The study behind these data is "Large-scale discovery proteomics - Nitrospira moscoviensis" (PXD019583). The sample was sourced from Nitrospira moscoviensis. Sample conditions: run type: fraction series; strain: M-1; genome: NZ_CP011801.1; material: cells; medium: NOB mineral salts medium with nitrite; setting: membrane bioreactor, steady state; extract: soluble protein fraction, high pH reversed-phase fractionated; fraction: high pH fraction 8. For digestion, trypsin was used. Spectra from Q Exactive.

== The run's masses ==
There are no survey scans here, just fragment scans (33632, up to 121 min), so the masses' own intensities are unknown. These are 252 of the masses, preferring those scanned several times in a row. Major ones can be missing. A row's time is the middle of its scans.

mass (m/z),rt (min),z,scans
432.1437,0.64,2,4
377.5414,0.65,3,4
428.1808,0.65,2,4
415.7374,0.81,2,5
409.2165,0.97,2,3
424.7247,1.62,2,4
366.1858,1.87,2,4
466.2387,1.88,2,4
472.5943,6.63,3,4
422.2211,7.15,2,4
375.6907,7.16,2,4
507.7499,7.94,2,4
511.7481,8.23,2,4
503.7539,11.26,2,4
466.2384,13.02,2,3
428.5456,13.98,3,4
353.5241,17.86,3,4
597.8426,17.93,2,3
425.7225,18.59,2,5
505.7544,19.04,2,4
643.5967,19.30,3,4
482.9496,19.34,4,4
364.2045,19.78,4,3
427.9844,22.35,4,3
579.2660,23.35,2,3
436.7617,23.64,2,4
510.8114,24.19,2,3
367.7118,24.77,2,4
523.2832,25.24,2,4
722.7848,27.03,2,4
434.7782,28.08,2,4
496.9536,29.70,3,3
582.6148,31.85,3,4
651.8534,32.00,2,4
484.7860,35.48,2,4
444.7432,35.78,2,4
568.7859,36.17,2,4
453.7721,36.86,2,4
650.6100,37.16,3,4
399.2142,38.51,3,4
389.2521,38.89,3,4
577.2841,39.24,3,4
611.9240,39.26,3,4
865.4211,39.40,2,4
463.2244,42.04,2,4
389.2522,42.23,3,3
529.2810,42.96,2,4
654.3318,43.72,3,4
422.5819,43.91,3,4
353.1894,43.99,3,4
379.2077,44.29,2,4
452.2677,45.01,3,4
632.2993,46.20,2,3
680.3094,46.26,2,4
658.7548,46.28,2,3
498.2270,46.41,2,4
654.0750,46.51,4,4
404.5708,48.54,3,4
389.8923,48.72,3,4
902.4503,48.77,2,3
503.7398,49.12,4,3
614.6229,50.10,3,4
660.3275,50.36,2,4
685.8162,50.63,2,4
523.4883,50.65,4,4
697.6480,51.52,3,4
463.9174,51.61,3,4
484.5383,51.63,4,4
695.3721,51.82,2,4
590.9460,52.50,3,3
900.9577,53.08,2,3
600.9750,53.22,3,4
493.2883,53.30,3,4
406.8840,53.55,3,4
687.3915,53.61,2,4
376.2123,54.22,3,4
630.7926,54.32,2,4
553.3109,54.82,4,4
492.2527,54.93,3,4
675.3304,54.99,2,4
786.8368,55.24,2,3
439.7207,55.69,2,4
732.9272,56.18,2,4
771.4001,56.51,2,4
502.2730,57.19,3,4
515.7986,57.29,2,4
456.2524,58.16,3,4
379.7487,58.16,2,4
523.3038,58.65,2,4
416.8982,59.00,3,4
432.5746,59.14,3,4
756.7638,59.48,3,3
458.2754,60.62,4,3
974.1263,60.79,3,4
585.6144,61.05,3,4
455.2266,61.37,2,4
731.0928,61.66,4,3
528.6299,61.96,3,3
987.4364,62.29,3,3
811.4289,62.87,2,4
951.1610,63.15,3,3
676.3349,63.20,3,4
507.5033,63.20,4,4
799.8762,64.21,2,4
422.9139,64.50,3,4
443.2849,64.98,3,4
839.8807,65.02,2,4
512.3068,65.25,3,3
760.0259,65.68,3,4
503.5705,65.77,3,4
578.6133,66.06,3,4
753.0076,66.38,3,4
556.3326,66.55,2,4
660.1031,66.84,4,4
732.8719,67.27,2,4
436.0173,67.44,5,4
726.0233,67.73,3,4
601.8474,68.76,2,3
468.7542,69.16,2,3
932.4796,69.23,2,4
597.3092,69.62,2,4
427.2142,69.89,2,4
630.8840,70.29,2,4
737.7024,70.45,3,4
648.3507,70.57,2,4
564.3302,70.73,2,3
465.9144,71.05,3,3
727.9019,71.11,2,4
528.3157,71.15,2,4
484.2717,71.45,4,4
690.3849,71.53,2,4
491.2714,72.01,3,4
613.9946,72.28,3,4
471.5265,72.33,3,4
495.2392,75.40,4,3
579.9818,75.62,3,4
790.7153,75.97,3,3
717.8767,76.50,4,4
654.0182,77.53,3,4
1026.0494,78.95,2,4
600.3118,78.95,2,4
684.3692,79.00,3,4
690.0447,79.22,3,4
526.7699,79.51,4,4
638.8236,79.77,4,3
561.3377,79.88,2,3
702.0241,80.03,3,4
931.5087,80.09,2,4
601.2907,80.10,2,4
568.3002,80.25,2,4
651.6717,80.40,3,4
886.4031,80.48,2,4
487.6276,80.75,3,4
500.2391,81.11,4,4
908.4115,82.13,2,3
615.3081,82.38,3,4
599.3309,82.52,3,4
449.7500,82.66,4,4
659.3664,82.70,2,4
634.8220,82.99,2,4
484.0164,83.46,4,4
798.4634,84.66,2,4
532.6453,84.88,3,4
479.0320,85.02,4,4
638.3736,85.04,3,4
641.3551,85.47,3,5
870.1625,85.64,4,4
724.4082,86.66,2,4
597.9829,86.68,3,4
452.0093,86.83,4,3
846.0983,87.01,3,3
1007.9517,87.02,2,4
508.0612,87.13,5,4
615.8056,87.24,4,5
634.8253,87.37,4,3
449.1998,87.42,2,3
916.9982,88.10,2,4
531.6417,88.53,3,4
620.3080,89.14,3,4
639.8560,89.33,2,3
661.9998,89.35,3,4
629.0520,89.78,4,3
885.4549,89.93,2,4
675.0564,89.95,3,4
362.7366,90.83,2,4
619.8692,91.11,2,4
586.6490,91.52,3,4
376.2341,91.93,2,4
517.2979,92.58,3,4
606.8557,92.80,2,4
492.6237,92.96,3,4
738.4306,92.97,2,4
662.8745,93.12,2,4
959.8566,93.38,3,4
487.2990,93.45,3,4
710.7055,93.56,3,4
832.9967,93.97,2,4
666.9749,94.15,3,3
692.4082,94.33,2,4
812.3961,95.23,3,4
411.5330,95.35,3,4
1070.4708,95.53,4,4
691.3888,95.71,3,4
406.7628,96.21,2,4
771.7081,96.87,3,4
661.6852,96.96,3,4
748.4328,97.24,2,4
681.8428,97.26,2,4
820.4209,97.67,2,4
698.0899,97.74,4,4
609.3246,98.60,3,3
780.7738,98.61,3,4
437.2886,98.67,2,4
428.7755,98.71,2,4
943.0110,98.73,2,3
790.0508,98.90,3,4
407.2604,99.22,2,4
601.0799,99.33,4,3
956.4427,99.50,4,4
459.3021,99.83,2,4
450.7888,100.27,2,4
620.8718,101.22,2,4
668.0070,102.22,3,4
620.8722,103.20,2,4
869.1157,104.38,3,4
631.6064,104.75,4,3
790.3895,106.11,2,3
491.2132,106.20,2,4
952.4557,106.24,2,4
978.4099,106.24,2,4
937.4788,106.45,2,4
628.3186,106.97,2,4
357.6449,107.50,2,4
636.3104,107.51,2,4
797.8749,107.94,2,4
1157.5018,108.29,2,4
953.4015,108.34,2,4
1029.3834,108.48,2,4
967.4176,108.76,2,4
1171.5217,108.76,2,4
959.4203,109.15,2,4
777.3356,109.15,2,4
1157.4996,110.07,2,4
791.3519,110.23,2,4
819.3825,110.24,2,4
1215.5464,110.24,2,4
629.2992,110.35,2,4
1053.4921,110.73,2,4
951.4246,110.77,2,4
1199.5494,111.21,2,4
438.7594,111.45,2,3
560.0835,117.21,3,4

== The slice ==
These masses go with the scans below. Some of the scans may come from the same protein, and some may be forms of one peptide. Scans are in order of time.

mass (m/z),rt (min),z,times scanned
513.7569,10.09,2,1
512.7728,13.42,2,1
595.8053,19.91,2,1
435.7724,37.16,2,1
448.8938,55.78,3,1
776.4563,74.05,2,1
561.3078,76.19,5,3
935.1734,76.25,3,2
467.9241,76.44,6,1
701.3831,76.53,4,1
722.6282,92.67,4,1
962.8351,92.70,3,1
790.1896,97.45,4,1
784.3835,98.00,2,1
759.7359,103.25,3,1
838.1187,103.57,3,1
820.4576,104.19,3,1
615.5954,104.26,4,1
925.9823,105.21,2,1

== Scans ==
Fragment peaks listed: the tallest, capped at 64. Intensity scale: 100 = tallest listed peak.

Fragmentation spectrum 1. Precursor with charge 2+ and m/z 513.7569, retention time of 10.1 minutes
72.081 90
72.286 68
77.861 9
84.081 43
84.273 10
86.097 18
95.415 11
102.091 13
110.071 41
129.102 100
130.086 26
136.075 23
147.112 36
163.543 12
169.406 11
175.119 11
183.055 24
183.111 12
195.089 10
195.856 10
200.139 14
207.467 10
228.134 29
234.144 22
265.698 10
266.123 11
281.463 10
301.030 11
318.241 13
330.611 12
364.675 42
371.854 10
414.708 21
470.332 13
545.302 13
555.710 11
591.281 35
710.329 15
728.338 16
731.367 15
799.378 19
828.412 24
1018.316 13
Fragment assignments:
147.112,y1
234.144,y2
591.281,y5
728.338,y6
364.675,y6++
799.378,y7
228.134,b3
129.102,y1-H2O
130.086,y1-NH3
710.329,y6-H2O
200.139,a3
266.123,AHG internal
72.081,imm(V)
84.081,imm(K-NH3)
110.071,imm(H)
Assignment: AGVAHGWNSK
Match confidence: secure, 99%

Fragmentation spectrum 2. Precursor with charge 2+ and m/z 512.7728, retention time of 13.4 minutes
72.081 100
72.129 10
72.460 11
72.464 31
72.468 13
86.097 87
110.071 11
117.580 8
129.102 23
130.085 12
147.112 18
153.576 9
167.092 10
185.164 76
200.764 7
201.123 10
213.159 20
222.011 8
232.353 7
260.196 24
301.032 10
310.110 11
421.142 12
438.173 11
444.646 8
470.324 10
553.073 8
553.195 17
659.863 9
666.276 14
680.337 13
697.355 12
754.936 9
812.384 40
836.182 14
Fragment assignments:
147.112,y1
260.196,y2
697.355,y6
812.384,y7
213.159,b2
129.102,y1-H2O
130.085,y1-NH3
680.337,y6-NH3
185.164,a2
438.173,DQGH internal
72.081,imm(V)
86.097,imm(L/I)
110.071,imm(H)
Assignment: VLDQGHDLK
Match confidence: secure, 99%

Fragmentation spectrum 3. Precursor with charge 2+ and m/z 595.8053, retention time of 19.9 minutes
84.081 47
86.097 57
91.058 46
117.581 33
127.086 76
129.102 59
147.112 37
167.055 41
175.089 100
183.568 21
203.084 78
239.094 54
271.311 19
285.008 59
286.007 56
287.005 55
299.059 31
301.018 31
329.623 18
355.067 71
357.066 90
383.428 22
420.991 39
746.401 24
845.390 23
Fragment assignments:
147.112,y1
746.401,y6
203.084,b2
129.102,y1-H2O
175.089,a2
84.081,imm(K-NH3)
86.097,imm(L/I)
Assignment: AMLEKEDNLK
Match confidence: probable, 90%

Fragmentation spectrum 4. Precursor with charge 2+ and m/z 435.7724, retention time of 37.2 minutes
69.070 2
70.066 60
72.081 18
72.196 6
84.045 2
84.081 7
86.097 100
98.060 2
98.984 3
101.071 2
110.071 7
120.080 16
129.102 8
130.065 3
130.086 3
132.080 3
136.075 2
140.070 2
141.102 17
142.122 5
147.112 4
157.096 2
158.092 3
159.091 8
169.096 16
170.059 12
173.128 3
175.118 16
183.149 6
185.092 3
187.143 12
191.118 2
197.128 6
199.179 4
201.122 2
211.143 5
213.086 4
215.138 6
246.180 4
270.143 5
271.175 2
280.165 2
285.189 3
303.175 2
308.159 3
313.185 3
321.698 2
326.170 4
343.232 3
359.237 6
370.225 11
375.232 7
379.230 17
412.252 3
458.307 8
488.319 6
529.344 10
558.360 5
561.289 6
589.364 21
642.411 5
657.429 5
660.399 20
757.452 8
Fragment assignments:
175.118,y1
375.232,y3
488.319,y4
589.364,y5
660.399,y6
757.452,y7
379.230,y7++
211.143,b2
158.092,y1-NH3
321.698,y6-H2O++
370.225,y7-H2O++
183.149,a2
141.102,PA-CO internal
169.096,PA internal
173.128,LS-CO internal
187.143,TI-CO internal
197.128,TI-H2O internal
201.122,LS internal
215.138,TI internal
270.143,PAT internal
70.066,imm(P)
86.097,imm(L/I)
Assignment: IPATILSR
Match confidence: secure, 99%

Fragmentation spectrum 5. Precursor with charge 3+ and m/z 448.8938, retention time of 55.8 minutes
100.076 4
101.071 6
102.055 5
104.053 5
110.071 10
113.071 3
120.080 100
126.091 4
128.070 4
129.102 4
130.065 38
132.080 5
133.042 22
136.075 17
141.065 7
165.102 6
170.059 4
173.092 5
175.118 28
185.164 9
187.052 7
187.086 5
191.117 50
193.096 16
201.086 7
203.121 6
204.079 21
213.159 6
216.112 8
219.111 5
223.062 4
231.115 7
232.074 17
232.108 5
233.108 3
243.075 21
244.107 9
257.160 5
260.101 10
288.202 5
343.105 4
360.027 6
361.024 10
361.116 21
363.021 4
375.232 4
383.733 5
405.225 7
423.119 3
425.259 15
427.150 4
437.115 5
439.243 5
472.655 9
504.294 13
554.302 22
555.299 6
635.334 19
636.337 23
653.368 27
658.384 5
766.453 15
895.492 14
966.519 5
Fragment assignments:
175.118,y1
288.202,y2
425.259,y3
554.302,y4
653.368,y5
766.453,y6
383.733,y6++
895.492,y7
966.519,y8
219.111,b2
636.337,y5-NH3
439.243,y7-H2O++
191.117,a2
173.092,AE-CO internal
185.164,IV-CO internal
201.086,AE internal
204.079,C(cam)A-CO internal
213.159,IV internal
232.074,C(cam)A internal
343.105,C(cam)AE-H2O internal
361.116,C(cam)AE internal
102.055,imm(E)
110.071,imm(H)
120.080,imm(F)
133.042,imm(C(cam))
Assignment: AFC(cam)AEIVEHLR
Match confidence: secure, 99%

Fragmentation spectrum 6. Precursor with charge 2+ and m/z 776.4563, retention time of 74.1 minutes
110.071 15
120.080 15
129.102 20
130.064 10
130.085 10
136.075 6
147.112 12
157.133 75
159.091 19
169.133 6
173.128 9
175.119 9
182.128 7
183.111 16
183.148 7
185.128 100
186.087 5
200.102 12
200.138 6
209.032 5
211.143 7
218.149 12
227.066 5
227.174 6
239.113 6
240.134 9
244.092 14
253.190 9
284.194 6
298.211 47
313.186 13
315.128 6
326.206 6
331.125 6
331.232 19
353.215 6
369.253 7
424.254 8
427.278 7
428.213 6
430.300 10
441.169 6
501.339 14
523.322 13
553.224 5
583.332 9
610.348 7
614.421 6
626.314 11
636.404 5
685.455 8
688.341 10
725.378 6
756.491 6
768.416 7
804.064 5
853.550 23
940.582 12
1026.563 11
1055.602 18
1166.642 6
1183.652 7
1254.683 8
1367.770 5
Fragment assignments:
147.112,y1
218.149,y2
331.232,y3
430.300,y4
501.339,y5
614.421,y6
685.455,y7
756.491,y8
853.550,y9
427.278,y9++
940.582,y10
1055.602,y11
1183.652,y12
1254.683,y13
1367.770,y14
185.128,b2
298.211,b3
369.253,b4
129.102,y1-H2O
130.085,y1-NH3
200.138,y2-H2O
1166.642,y12-NH3
583.332,y12-H2O++
157.133,a2
200.102,AQ internal
227.174,IL internal
240.134,PAA internal
244.092,QD internal
284.194,LAV internal
313.186,LAQ internal
315.128,AQD internal
331.125,QDS internal
353.215,PAAL internal
424.254,PAALA internal
428.213,LAQD internal
523.322,PAALAV internal
Assignment: AILAQDSPAALAVLAK
Match confidence: secure, 99%

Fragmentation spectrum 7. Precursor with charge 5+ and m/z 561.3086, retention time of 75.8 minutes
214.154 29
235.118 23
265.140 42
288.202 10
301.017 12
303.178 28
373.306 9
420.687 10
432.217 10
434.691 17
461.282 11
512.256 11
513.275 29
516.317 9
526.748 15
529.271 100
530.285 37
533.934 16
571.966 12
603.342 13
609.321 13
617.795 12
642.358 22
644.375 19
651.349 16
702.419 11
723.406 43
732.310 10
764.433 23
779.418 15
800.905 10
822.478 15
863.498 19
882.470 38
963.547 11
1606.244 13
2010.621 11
Fragment assignments:
303.178,y3
432.217,y4
529.271,y5
265.140,y5++
642.358,y6
779.418,y7
434.691,b9++
526.748,b11++
533.934,b16+++
609.321,b18+++
512.256,y5-NH3
617.795,b13-H2O++
235.118,PH internal
Assignment: ATSGHGYGHAILSLPHLLVVHLPEAGR
Match confidence: probable, 90%

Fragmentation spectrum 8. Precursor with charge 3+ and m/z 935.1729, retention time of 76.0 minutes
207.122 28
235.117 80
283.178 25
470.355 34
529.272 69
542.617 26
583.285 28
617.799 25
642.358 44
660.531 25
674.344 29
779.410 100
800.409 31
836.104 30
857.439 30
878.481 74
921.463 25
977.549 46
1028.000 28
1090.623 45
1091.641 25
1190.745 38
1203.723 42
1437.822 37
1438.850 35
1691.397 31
Fragment assignments:
529.272,y5
642.358,y6
779.410,y7
878.481,y8
977.549,y9
1090.623,y10
1203.723,y11
1437.822,y13
583.285,b12++
800.409,b16++
617.799,b13-H2O++
674.344,b14-H2O++
207.122,PH-CO internal
235.117,PH internal
Assignment: ATSGHGYGHAILSLPHLLVVHLPEAGR via the M+1 peak
Match confidence: probable, 90%

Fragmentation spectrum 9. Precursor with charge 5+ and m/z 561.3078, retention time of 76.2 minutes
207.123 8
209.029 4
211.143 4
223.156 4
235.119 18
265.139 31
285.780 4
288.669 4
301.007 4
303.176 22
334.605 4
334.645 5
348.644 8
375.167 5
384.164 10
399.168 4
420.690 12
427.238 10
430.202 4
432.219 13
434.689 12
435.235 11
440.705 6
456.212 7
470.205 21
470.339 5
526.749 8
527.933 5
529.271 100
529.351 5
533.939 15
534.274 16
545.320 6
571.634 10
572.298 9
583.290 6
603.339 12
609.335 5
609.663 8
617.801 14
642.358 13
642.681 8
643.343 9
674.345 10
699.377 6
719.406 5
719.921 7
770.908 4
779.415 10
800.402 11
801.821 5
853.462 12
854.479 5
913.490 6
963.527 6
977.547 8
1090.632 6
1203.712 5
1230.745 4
The same precursor as scan 7 and at about the same time. Shared peaks include scan 7's b16+++, b18+++, y3, y4, y5, y5++, y6 and y7.
Fragment assignments:
303.176,y3
432.219,y4
529.271,y5
265.139,y5++
642.358,y6
779.415,y7
977.547,y9
1090.632,y10
1203.712,y11
719.406,y13++
434.689,b9++
470.205,b10++
526.749,b11++
583.290,b12++
800.402,b16++
533.939,b16+++
571.634,b17+++
913.490,b18++
609.335,b18+++
617.801,b13-H2O++
674.345,b14-H2O++
207.123,PH-CO internal
211.143,LP internal
235.119,PH internal
435.235,SLPH internal
534.274,b16+++ iso1
Assignment: ATSGHGYGHAILSLPHLLVVHLPEAGR
Match confidence: secure, 99%

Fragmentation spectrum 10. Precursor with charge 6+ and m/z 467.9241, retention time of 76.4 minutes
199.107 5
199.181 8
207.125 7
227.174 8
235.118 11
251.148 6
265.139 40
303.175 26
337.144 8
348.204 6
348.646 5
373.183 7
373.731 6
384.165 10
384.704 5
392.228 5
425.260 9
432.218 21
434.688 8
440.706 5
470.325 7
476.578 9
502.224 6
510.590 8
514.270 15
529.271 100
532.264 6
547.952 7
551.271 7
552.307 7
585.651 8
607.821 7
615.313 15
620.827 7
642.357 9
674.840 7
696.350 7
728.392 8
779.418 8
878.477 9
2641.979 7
The same neutral mass as scan 9, in a different charge state and at about the same time. The peaks in common include scan 9's b9++, y3, y4, y5, y5++, y6 and y7.
Fragment assignments:
303.175,y3
432.218,y4
529.271,y5
265.139,y5++
642.357,y6
779.418,y7
878.477,y8
434.688,b9++
199.181,IL-CO internal
207.125,PH-CO internal
227.174,IL internal
235.118,PH internal
251.148,HL internal
348.204,LPH internal
Assignment: ATSGHGYGHAILSLPHLLVVHLPEAGR
Match confidence: probable, 90%

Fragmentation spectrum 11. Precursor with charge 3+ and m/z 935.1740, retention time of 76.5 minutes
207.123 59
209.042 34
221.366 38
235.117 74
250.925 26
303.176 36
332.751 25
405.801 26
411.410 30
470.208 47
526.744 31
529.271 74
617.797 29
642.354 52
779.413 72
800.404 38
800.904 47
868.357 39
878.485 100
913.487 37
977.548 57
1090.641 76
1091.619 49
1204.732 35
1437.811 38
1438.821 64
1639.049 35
Fragment assignments:
303.176,y3
529.271,y5
642.354,y6
779.413,y7
878.485,y8
977.548,y9
1090.641,y10
1437.811,y13
868.357,b9
470.208,b10++
526.744,b11++
800.404,b16++
913.487,b18++
617.797,b13-H2O++
207.123,PH-CO internal
235.117,PH internal
800.904,b16++ iso1
1438.821,y13 iso1
Assignment: ATSGHGYGHAILSLPHLLVVHLPEAGR via the M+1 peak
Match confidence: probable, 90%

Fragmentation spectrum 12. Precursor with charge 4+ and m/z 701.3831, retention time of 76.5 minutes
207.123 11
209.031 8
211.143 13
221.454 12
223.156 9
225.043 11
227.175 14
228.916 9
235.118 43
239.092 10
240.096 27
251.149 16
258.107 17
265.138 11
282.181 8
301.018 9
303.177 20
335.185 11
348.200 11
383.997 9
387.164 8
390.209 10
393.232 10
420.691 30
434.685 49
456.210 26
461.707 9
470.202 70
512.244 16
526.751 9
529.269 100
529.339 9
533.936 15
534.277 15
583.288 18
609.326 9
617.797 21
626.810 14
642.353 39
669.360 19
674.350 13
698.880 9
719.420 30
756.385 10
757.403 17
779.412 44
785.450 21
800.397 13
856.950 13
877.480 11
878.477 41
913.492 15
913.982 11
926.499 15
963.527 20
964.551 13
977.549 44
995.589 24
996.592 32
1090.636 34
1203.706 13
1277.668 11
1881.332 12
Same neutral mass as scan 9, at another charge and at about the same time. Recurring here: scan 9's y5, y5++, y6, y7, y9, y10, y11 and y13++.
Fragment assignments:
303.177,y3
529.269,y5
265.138,y5++
642.353,y6
779.412,y7
390.209,y7++
878.477,y8
977.549,y9
1090.636,y10
1203.706,y11
719.420,y13++
877.480,y25+++
434.685,b9++
470.202,b10++
526.751,b11++
583.288,b12++
626.810,b13++
800.397,b16++
533.936,b16+++
856.950,b17++
913.492,b18++
609.326,b18+++
512.244,y5-NH3
617.797,b13-H2O++
674.350,b14-H2O++
207.123,PH-CO internal
211.143,LP internal
223.156,HL-CO internal
227.175,IL internal
235.118,PH internal
240.096,EAG-H2O internal
251.149,HL internal
258.107,EAG internal
348.200,LPH internal
Assignment: ATSGHGYGHAILSLPHLLVVHLPEAGR
Match confidence: secure, 99%

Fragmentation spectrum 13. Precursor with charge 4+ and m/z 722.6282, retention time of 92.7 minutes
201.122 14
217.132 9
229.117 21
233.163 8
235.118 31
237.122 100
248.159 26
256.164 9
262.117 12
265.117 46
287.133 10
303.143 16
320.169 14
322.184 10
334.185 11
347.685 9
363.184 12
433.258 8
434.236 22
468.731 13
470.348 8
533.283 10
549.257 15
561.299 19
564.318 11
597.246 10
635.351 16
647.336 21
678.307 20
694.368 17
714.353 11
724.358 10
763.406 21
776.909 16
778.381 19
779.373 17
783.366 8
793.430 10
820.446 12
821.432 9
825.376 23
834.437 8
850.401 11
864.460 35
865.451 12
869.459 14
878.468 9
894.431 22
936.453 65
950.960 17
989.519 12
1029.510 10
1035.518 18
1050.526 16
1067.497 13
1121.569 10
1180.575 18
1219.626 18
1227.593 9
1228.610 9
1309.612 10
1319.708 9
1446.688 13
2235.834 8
Fragment assignments:
248.159,y2
363.184,y3
533.283,y5
647.336,y6
778.381,y7
1219.626,y11
776.909,y14++
869.459,y16++
320.169,b2
821.432,b7
936.453,b8
468.731,b8++
1035.518,b9
303.143,b2-NH3
229.117,b4-NH3++
989.519,b18-NH3++
793.430,a7
334.185,PHV internal
Assignment: YRPGTFVDVIGQPHVVQTLMNAVDTK via the M+2 peak
Match confidence: probable, 90%

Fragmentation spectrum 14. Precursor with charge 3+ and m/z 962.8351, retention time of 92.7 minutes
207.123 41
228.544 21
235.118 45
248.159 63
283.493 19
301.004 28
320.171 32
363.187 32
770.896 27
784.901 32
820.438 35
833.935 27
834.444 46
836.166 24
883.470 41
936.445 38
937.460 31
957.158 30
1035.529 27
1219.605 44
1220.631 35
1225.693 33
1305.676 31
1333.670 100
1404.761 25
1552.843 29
Fragment assignments:
248.159,y2
363.187,y3
1552.843,y14
320.171,b2
936.445,b8
1035.529,b9
1333.670,b12
833.935,b15++
883.470,b16++
207.123,PH-CO internal
235.118,PH internal
Assignment: YRPGTFVDVIGQPHVVQTLMNAVDTK via the M+1 peak
Match confidence: favoured, 75%
Other candidates: YRPGTFVDVIGQPHVVQTLMN(deam)AVDTK (outside chance, 10%)

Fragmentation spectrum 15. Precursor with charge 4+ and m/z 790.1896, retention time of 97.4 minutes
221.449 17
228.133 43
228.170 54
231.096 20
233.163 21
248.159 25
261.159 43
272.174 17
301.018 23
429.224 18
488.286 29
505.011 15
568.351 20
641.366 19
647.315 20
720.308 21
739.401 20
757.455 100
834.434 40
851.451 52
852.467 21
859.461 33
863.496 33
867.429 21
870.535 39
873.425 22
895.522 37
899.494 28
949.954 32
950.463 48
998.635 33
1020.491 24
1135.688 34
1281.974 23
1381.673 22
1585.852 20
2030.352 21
Fragment assignments:
757.455,y7
870.535,y8
998.635,y9
1135.688,y10
568.351,y10++
895.522,y24+++
429.224,PPPH internal
Assignment: TLEEPPPHVVFIFATTEIHKIPATILSR via the M+1 peak
Match confidence: uncertain, 60%

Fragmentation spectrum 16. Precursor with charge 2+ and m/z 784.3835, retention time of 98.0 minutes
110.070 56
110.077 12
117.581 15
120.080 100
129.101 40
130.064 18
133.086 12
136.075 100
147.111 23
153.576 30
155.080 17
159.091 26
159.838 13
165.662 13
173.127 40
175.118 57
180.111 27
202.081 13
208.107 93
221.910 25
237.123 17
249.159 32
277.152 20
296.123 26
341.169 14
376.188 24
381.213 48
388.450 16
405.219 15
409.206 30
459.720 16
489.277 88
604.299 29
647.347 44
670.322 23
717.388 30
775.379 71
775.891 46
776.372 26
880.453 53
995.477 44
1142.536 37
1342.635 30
Fragment assignments:
175.118,y1
376.188,y4
489.277,y5
604.299,y6
717.388,y7
880.453,y8
995.477,y9
1142.536,y10
208.107,b2-H2O
296.123,b3-NH3
409.206,b4-NH3
670.322,b6-H2O
775.379,p-H2O++
775.891,p-NH3++
202.081,SGG internal
249.159,YL-CO internal
277.152,YL internal
120.080,imm(F)
136.075,imm(Y)
Assignment: QPSLFDYLDLSGGR
Match confidence: probable, 90%

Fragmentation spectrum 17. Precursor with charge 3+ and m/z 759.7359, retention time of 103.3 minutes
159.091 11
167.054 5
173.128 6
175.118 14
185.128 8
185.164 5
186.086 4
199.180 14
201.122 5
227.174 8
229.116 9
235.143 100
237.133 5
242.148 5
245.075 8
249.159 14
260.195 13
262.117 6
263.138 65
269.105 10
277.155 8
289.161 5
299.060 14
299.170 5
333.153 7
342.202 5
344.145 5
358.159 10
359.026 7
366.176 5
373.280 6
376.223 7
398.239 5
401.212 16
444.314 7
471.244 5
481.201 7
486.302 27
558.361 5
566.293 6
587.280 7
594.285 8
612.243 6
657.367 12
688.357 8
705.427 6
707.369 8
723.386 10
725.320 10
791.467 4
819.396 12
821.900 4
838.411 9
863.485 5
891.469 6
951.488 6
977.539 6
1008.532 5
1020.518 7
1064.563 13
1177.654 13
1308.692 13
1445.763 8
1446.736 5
Fragment assignments:
260.195,y2
373.280,y3
444.314,y4
558.361,y5
705.427,y6
863.485,y8
977.539,y9
1064.563,y10
1177.654,y11
1308.692,y12
1445.763,y13
723.386,y13++
951.488,y17++
263.138,b2
376.223,b3
235.143,a2
173.128,LS-CO internal
185.128,AL internal
186.086,NA internal
199.180,II-CO internal
201.122,LS internal
227.174,II internal
229.116,ID internal
237.133,VH internal
245.075,DE internal
249.159,YI-CO internal
262.117,FN internal
269.105,HM internal
277.155,YI internal
299.170,NAL internal
333.153,AFN internal
342.202,IID internal
344.145,DEV internal
358.159,IDE internal
366.176,EVH internal
471.244,IIDE internal
481.201,DEVH internal
Assignment: VYIIDEVHMLSNSAFNALLK
Match confidence: secure, 99%

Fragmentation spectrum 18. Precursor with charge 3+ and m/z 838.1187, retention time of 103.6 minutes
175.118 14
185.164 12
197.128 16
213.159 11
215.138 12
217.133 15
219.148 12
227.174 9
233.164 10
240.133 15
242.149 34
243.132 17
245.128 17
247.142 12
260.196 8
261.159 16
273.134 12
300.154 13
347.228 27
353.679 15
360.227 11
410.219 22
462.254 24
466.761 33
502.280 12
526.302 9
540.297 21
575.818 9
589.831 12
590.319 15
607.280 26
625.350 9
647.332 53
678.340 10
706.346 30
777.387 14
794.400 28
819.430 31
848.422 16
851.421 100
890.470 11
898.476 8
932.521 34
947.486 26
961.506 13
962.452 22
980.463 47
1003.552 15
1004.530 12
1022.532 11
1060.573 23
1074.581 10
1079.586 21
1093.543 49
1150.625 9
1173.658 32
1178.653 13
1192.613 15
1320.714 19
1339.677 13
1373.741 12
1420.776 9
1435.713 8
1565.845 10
Fragment assignments:
260.196,y2
347.228,y3
462.254,y4
647.332,y6
794.400,y7
851.421,y8
980.463,y9
1093.543,y10
1192.613,y11
1339.677,y12
1565.845,y14
242.149,b3
848.422,b9
947.486,b10
1060.573,b11
1173.658,b12
1320.714,b13
962.452,y9-H2O
185.164,VI-CO internal
213.159,VI internal
215.138,LE-CO internal
219.148,FV-CO internal
227.174,IL internal
233.164,LF-CO internal
240.133,AAP internal
243.132,LE internal
247.142,FV internal
261.159,LF internal
300.154,LEG internal
360.227,LFV internal
607.280,PAATEH internal
Assignment: VAAPAATEHVILFVLEGFGQDSLK
Match confidence: secure, 99%

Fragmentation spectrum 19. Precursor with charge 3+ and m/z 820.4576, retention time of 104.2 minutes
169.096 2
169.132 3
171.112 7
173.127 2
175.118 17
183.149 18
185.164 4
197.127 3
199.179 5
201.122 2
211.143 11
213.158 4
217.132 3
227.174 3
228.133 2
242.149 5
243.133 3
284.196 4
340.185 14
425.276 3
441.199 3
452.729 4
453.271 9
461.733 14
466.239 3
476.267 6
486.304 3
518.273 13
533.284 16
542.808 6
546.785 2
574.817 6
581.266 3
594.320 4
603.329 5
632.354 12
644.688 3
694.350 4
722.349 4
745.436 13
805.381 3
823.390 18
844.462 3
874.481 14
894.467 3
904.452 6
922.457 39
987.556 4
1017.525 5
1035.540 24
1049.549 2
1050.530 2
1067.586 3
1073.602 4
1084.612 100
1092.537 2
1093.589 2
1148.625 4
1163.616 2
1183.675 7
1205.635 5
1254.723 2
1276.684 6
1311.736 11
Fragment assignments:
175.118,y1
476.267,y4
533.284,y5
632.354,y6
745.436,y7
874.481,y8
987.556,y9
1084.612,y10
542.808,y10++
1183.675,y11
1254.723,y12
1311.736,y13
201.122,b2
466.239,b5
581.266,b6
694.350,b7
823.390,b8
922.457,b9
461.733,b9++
1035.540,b10
518.273,b10++
1148.625,b11
574.817,b11++
1205.635,b12
603.329,b12++
1276.684,b13
1067.586,y10-NH3
805.381,b8-H2O
904.452,b9-H2O
452.729,b9-H2O++
1017.525,b10-H2O
594.320,b12-H2O++
173.127,a2
894.467,a9
169.132,VP-CO internal
171.112,LG internal
183.149,PL-CO internal
185.164,VL-CO internal
197.127,VP internal
199.179,LL-CO internal
211.143,PL internal
213.158,VL internal
227.174,LL internal
228.133,GAV internal
242.149,LGA internal
243.133,LE internal
284.196,LLG internal
340.185,PLE internal
453.271,PLEL internal
Assignment: TVGHADLEVLLGAVPLELVGGMIR
Match confidence: secure, 99%

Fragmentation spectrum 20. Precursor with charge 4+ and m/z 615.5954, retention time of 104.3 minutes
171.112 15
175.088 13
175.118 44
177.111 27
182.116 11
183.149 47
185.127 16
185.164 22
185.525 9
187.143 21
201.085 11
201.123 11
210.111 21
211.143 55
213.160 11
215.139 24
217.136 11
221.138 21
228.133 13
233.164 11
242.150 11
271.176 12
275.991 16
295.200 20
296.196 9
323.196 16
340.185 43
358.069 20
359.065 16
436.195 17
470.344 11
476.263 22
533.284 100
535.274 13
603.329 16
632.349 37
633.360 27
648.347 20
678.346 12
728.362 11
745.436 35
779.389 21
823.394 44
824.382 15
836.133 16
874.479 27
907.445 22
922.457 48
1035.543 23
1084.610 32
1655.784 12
Same neutral mass as scan 19, in a different charge state and at about the same time. Recurring here: that scan's b12++, y1, y4, y5, y6, y7, y8 and y10.
Fragment assignments:
175.118,y1
476.263,y4
533.284,y5
632.349,y6
745.436,y7
874.479,y8
1084.610,y10
201.123,b2
823.394,b8
922.457,b9
1035.543,b10
603.329,b12++
271.176,y2-NH3
228.133,GAV internal
242.150,LGA internal
340.185,PLE internal
Assignment: TVGHADLEVLLGAVPLELVGGMIR
Match confidence: secure, 99%

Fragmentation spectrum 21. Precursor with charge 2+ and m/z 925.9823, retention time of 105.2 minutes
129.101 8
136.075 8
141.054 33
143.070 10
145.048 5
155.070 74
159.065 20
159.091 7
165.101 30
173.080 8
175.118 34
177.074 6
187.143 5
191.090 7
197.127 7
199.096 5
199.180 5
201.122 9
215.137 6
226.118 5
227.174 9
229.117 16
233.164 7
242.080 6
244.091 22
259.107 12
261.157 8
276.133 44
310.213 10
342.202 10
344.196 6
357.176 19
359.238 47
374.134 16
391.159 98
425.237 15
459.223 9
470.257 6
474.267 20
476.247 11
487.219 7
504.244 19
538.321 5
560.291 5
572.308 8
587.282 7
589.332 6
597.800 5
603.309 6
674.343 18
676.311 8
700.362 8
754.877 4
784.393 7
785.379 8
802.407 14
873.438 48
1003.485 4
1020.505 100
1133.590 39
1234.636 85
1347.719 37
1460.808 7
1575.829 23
Fragment assignments:
175.118,y1
359.238,y3
474.267,y4
603.309,y5
674.343,y6
802.407,y7
873.438,y8
1020.505,y9
1133.590,y10
1234.636,y11
1347.719,y12
1460.808,y13
1575.829,y14
276.133,b2
391.159,b3
504.244,b4
784.393,y7-H2O
785.379,y7-NH3
1003.485,y9-NH3
259.107,b2-NH3
374.134,b3-NH3
487.219,b4-NH3
700.362,b6-H2O
476.247,a4
187.143,LT-CO internal
197.127,LT-H2O internal
199.180,LL-CO internal
201.122,DL-CO internal
215.137,LT internal
227.174,LL internal
229.117,DL internal
233.164,IF-CO internal
244.091,QD internal
261.157,IF internal
342.202,DLL internal
357.176,QDL internal
470.257,QDLL internal
Assignment: FQDLLTIFAQAEDALR
Match confidence: secure, 99%

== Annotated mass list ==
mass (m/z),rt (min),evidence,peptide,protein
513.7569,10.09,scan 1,AGVAHGWNSK,Uncharacterized protein (A0A0K2GIW1)
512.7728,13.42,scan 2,VLDQGHDLK,dnaX
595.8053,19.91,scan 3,AMLEKEDNLK,dnaX
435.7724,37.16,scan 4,IPATILSR,dnaX
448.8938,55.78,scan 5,AFC(cam)AEIVEHLR,dnaX
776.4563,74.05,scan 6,AILAQDSPAALAVLAK,dnaX
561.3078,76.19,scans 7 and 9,ATSGHGYGHAILSLPHLLVVHLPEAGR,Uncharacterized protein (A0A0K2GIW1)
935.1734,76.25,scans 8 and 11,ATSGHGYGHAILSLPHLLVVHLPEAGR via the M+1 peak,Uncharacterized protein (A0A0K2GIW1)
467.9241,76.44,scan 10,ATSGHGYGHAILSLPHLLVVHLPEAGR,Uncharacterized protein (A0A0K2GIW1)
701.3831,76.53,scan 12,ATSGHGYGHAILSLPHLLVVHLPEAGR,Uncharacterized protein (A0A0K2GIW1)
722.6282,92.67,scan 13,YRPGTFVDVIGQPHVVQTLMNAVDTK via the M+2 peak,dnaX
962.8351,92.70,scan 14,YRPGTFVDVIGQPHVVQTLMNAVDTK via the M+1 peak (uncertain),dnaX
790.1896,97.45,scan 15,TLEEPPPHVVFIFATTEIHKIPATILSR via the M+1 peak (uncertain),"dnaX, if the peptide is right"
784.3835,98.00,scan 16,QPSLFDYLDLSGGR,Uncharacterized protein (A0A0K2GIW1)
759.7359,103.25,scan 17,VYIIDEVHMLSNSAFNALLK,dnaX
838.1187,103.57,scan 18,VAAPAATEHVILFVLEGFGQDSLK,Uncharacterized protein (A0A0K2GIW1)
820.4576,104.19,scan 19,TVGHADLEVLLGAVPLELVGGMIR,dnaX
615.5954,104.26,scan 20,TVGHADLEVLLGAVPLELVGGMIR,dnaX
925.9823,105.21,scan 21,FQDLLTIFAQAEDALR,dnaX

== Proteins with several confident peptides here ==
- Scans 1, 7, 8, 9, 10, 11, 12, 16 and 18: 4 peptides of Uncharacterized protein (NITMOv2_4502, A0A0K2GIW1). These scans cover residues 44-67, 127-140 and 189-225 of its 342 residues.
- Scans 2, 3, 4, 5, 6, 13, 14, 17, 19, 20 and 21: 9 peptides of DNA polymerase III subunit gamma/tau (dnaX, A0A0K2G706). These scans cover residues 10-35, 122-141, 162-169, 231-290, 329-344 and 504-513 of its 592 residues. Scan 15 may belong here too.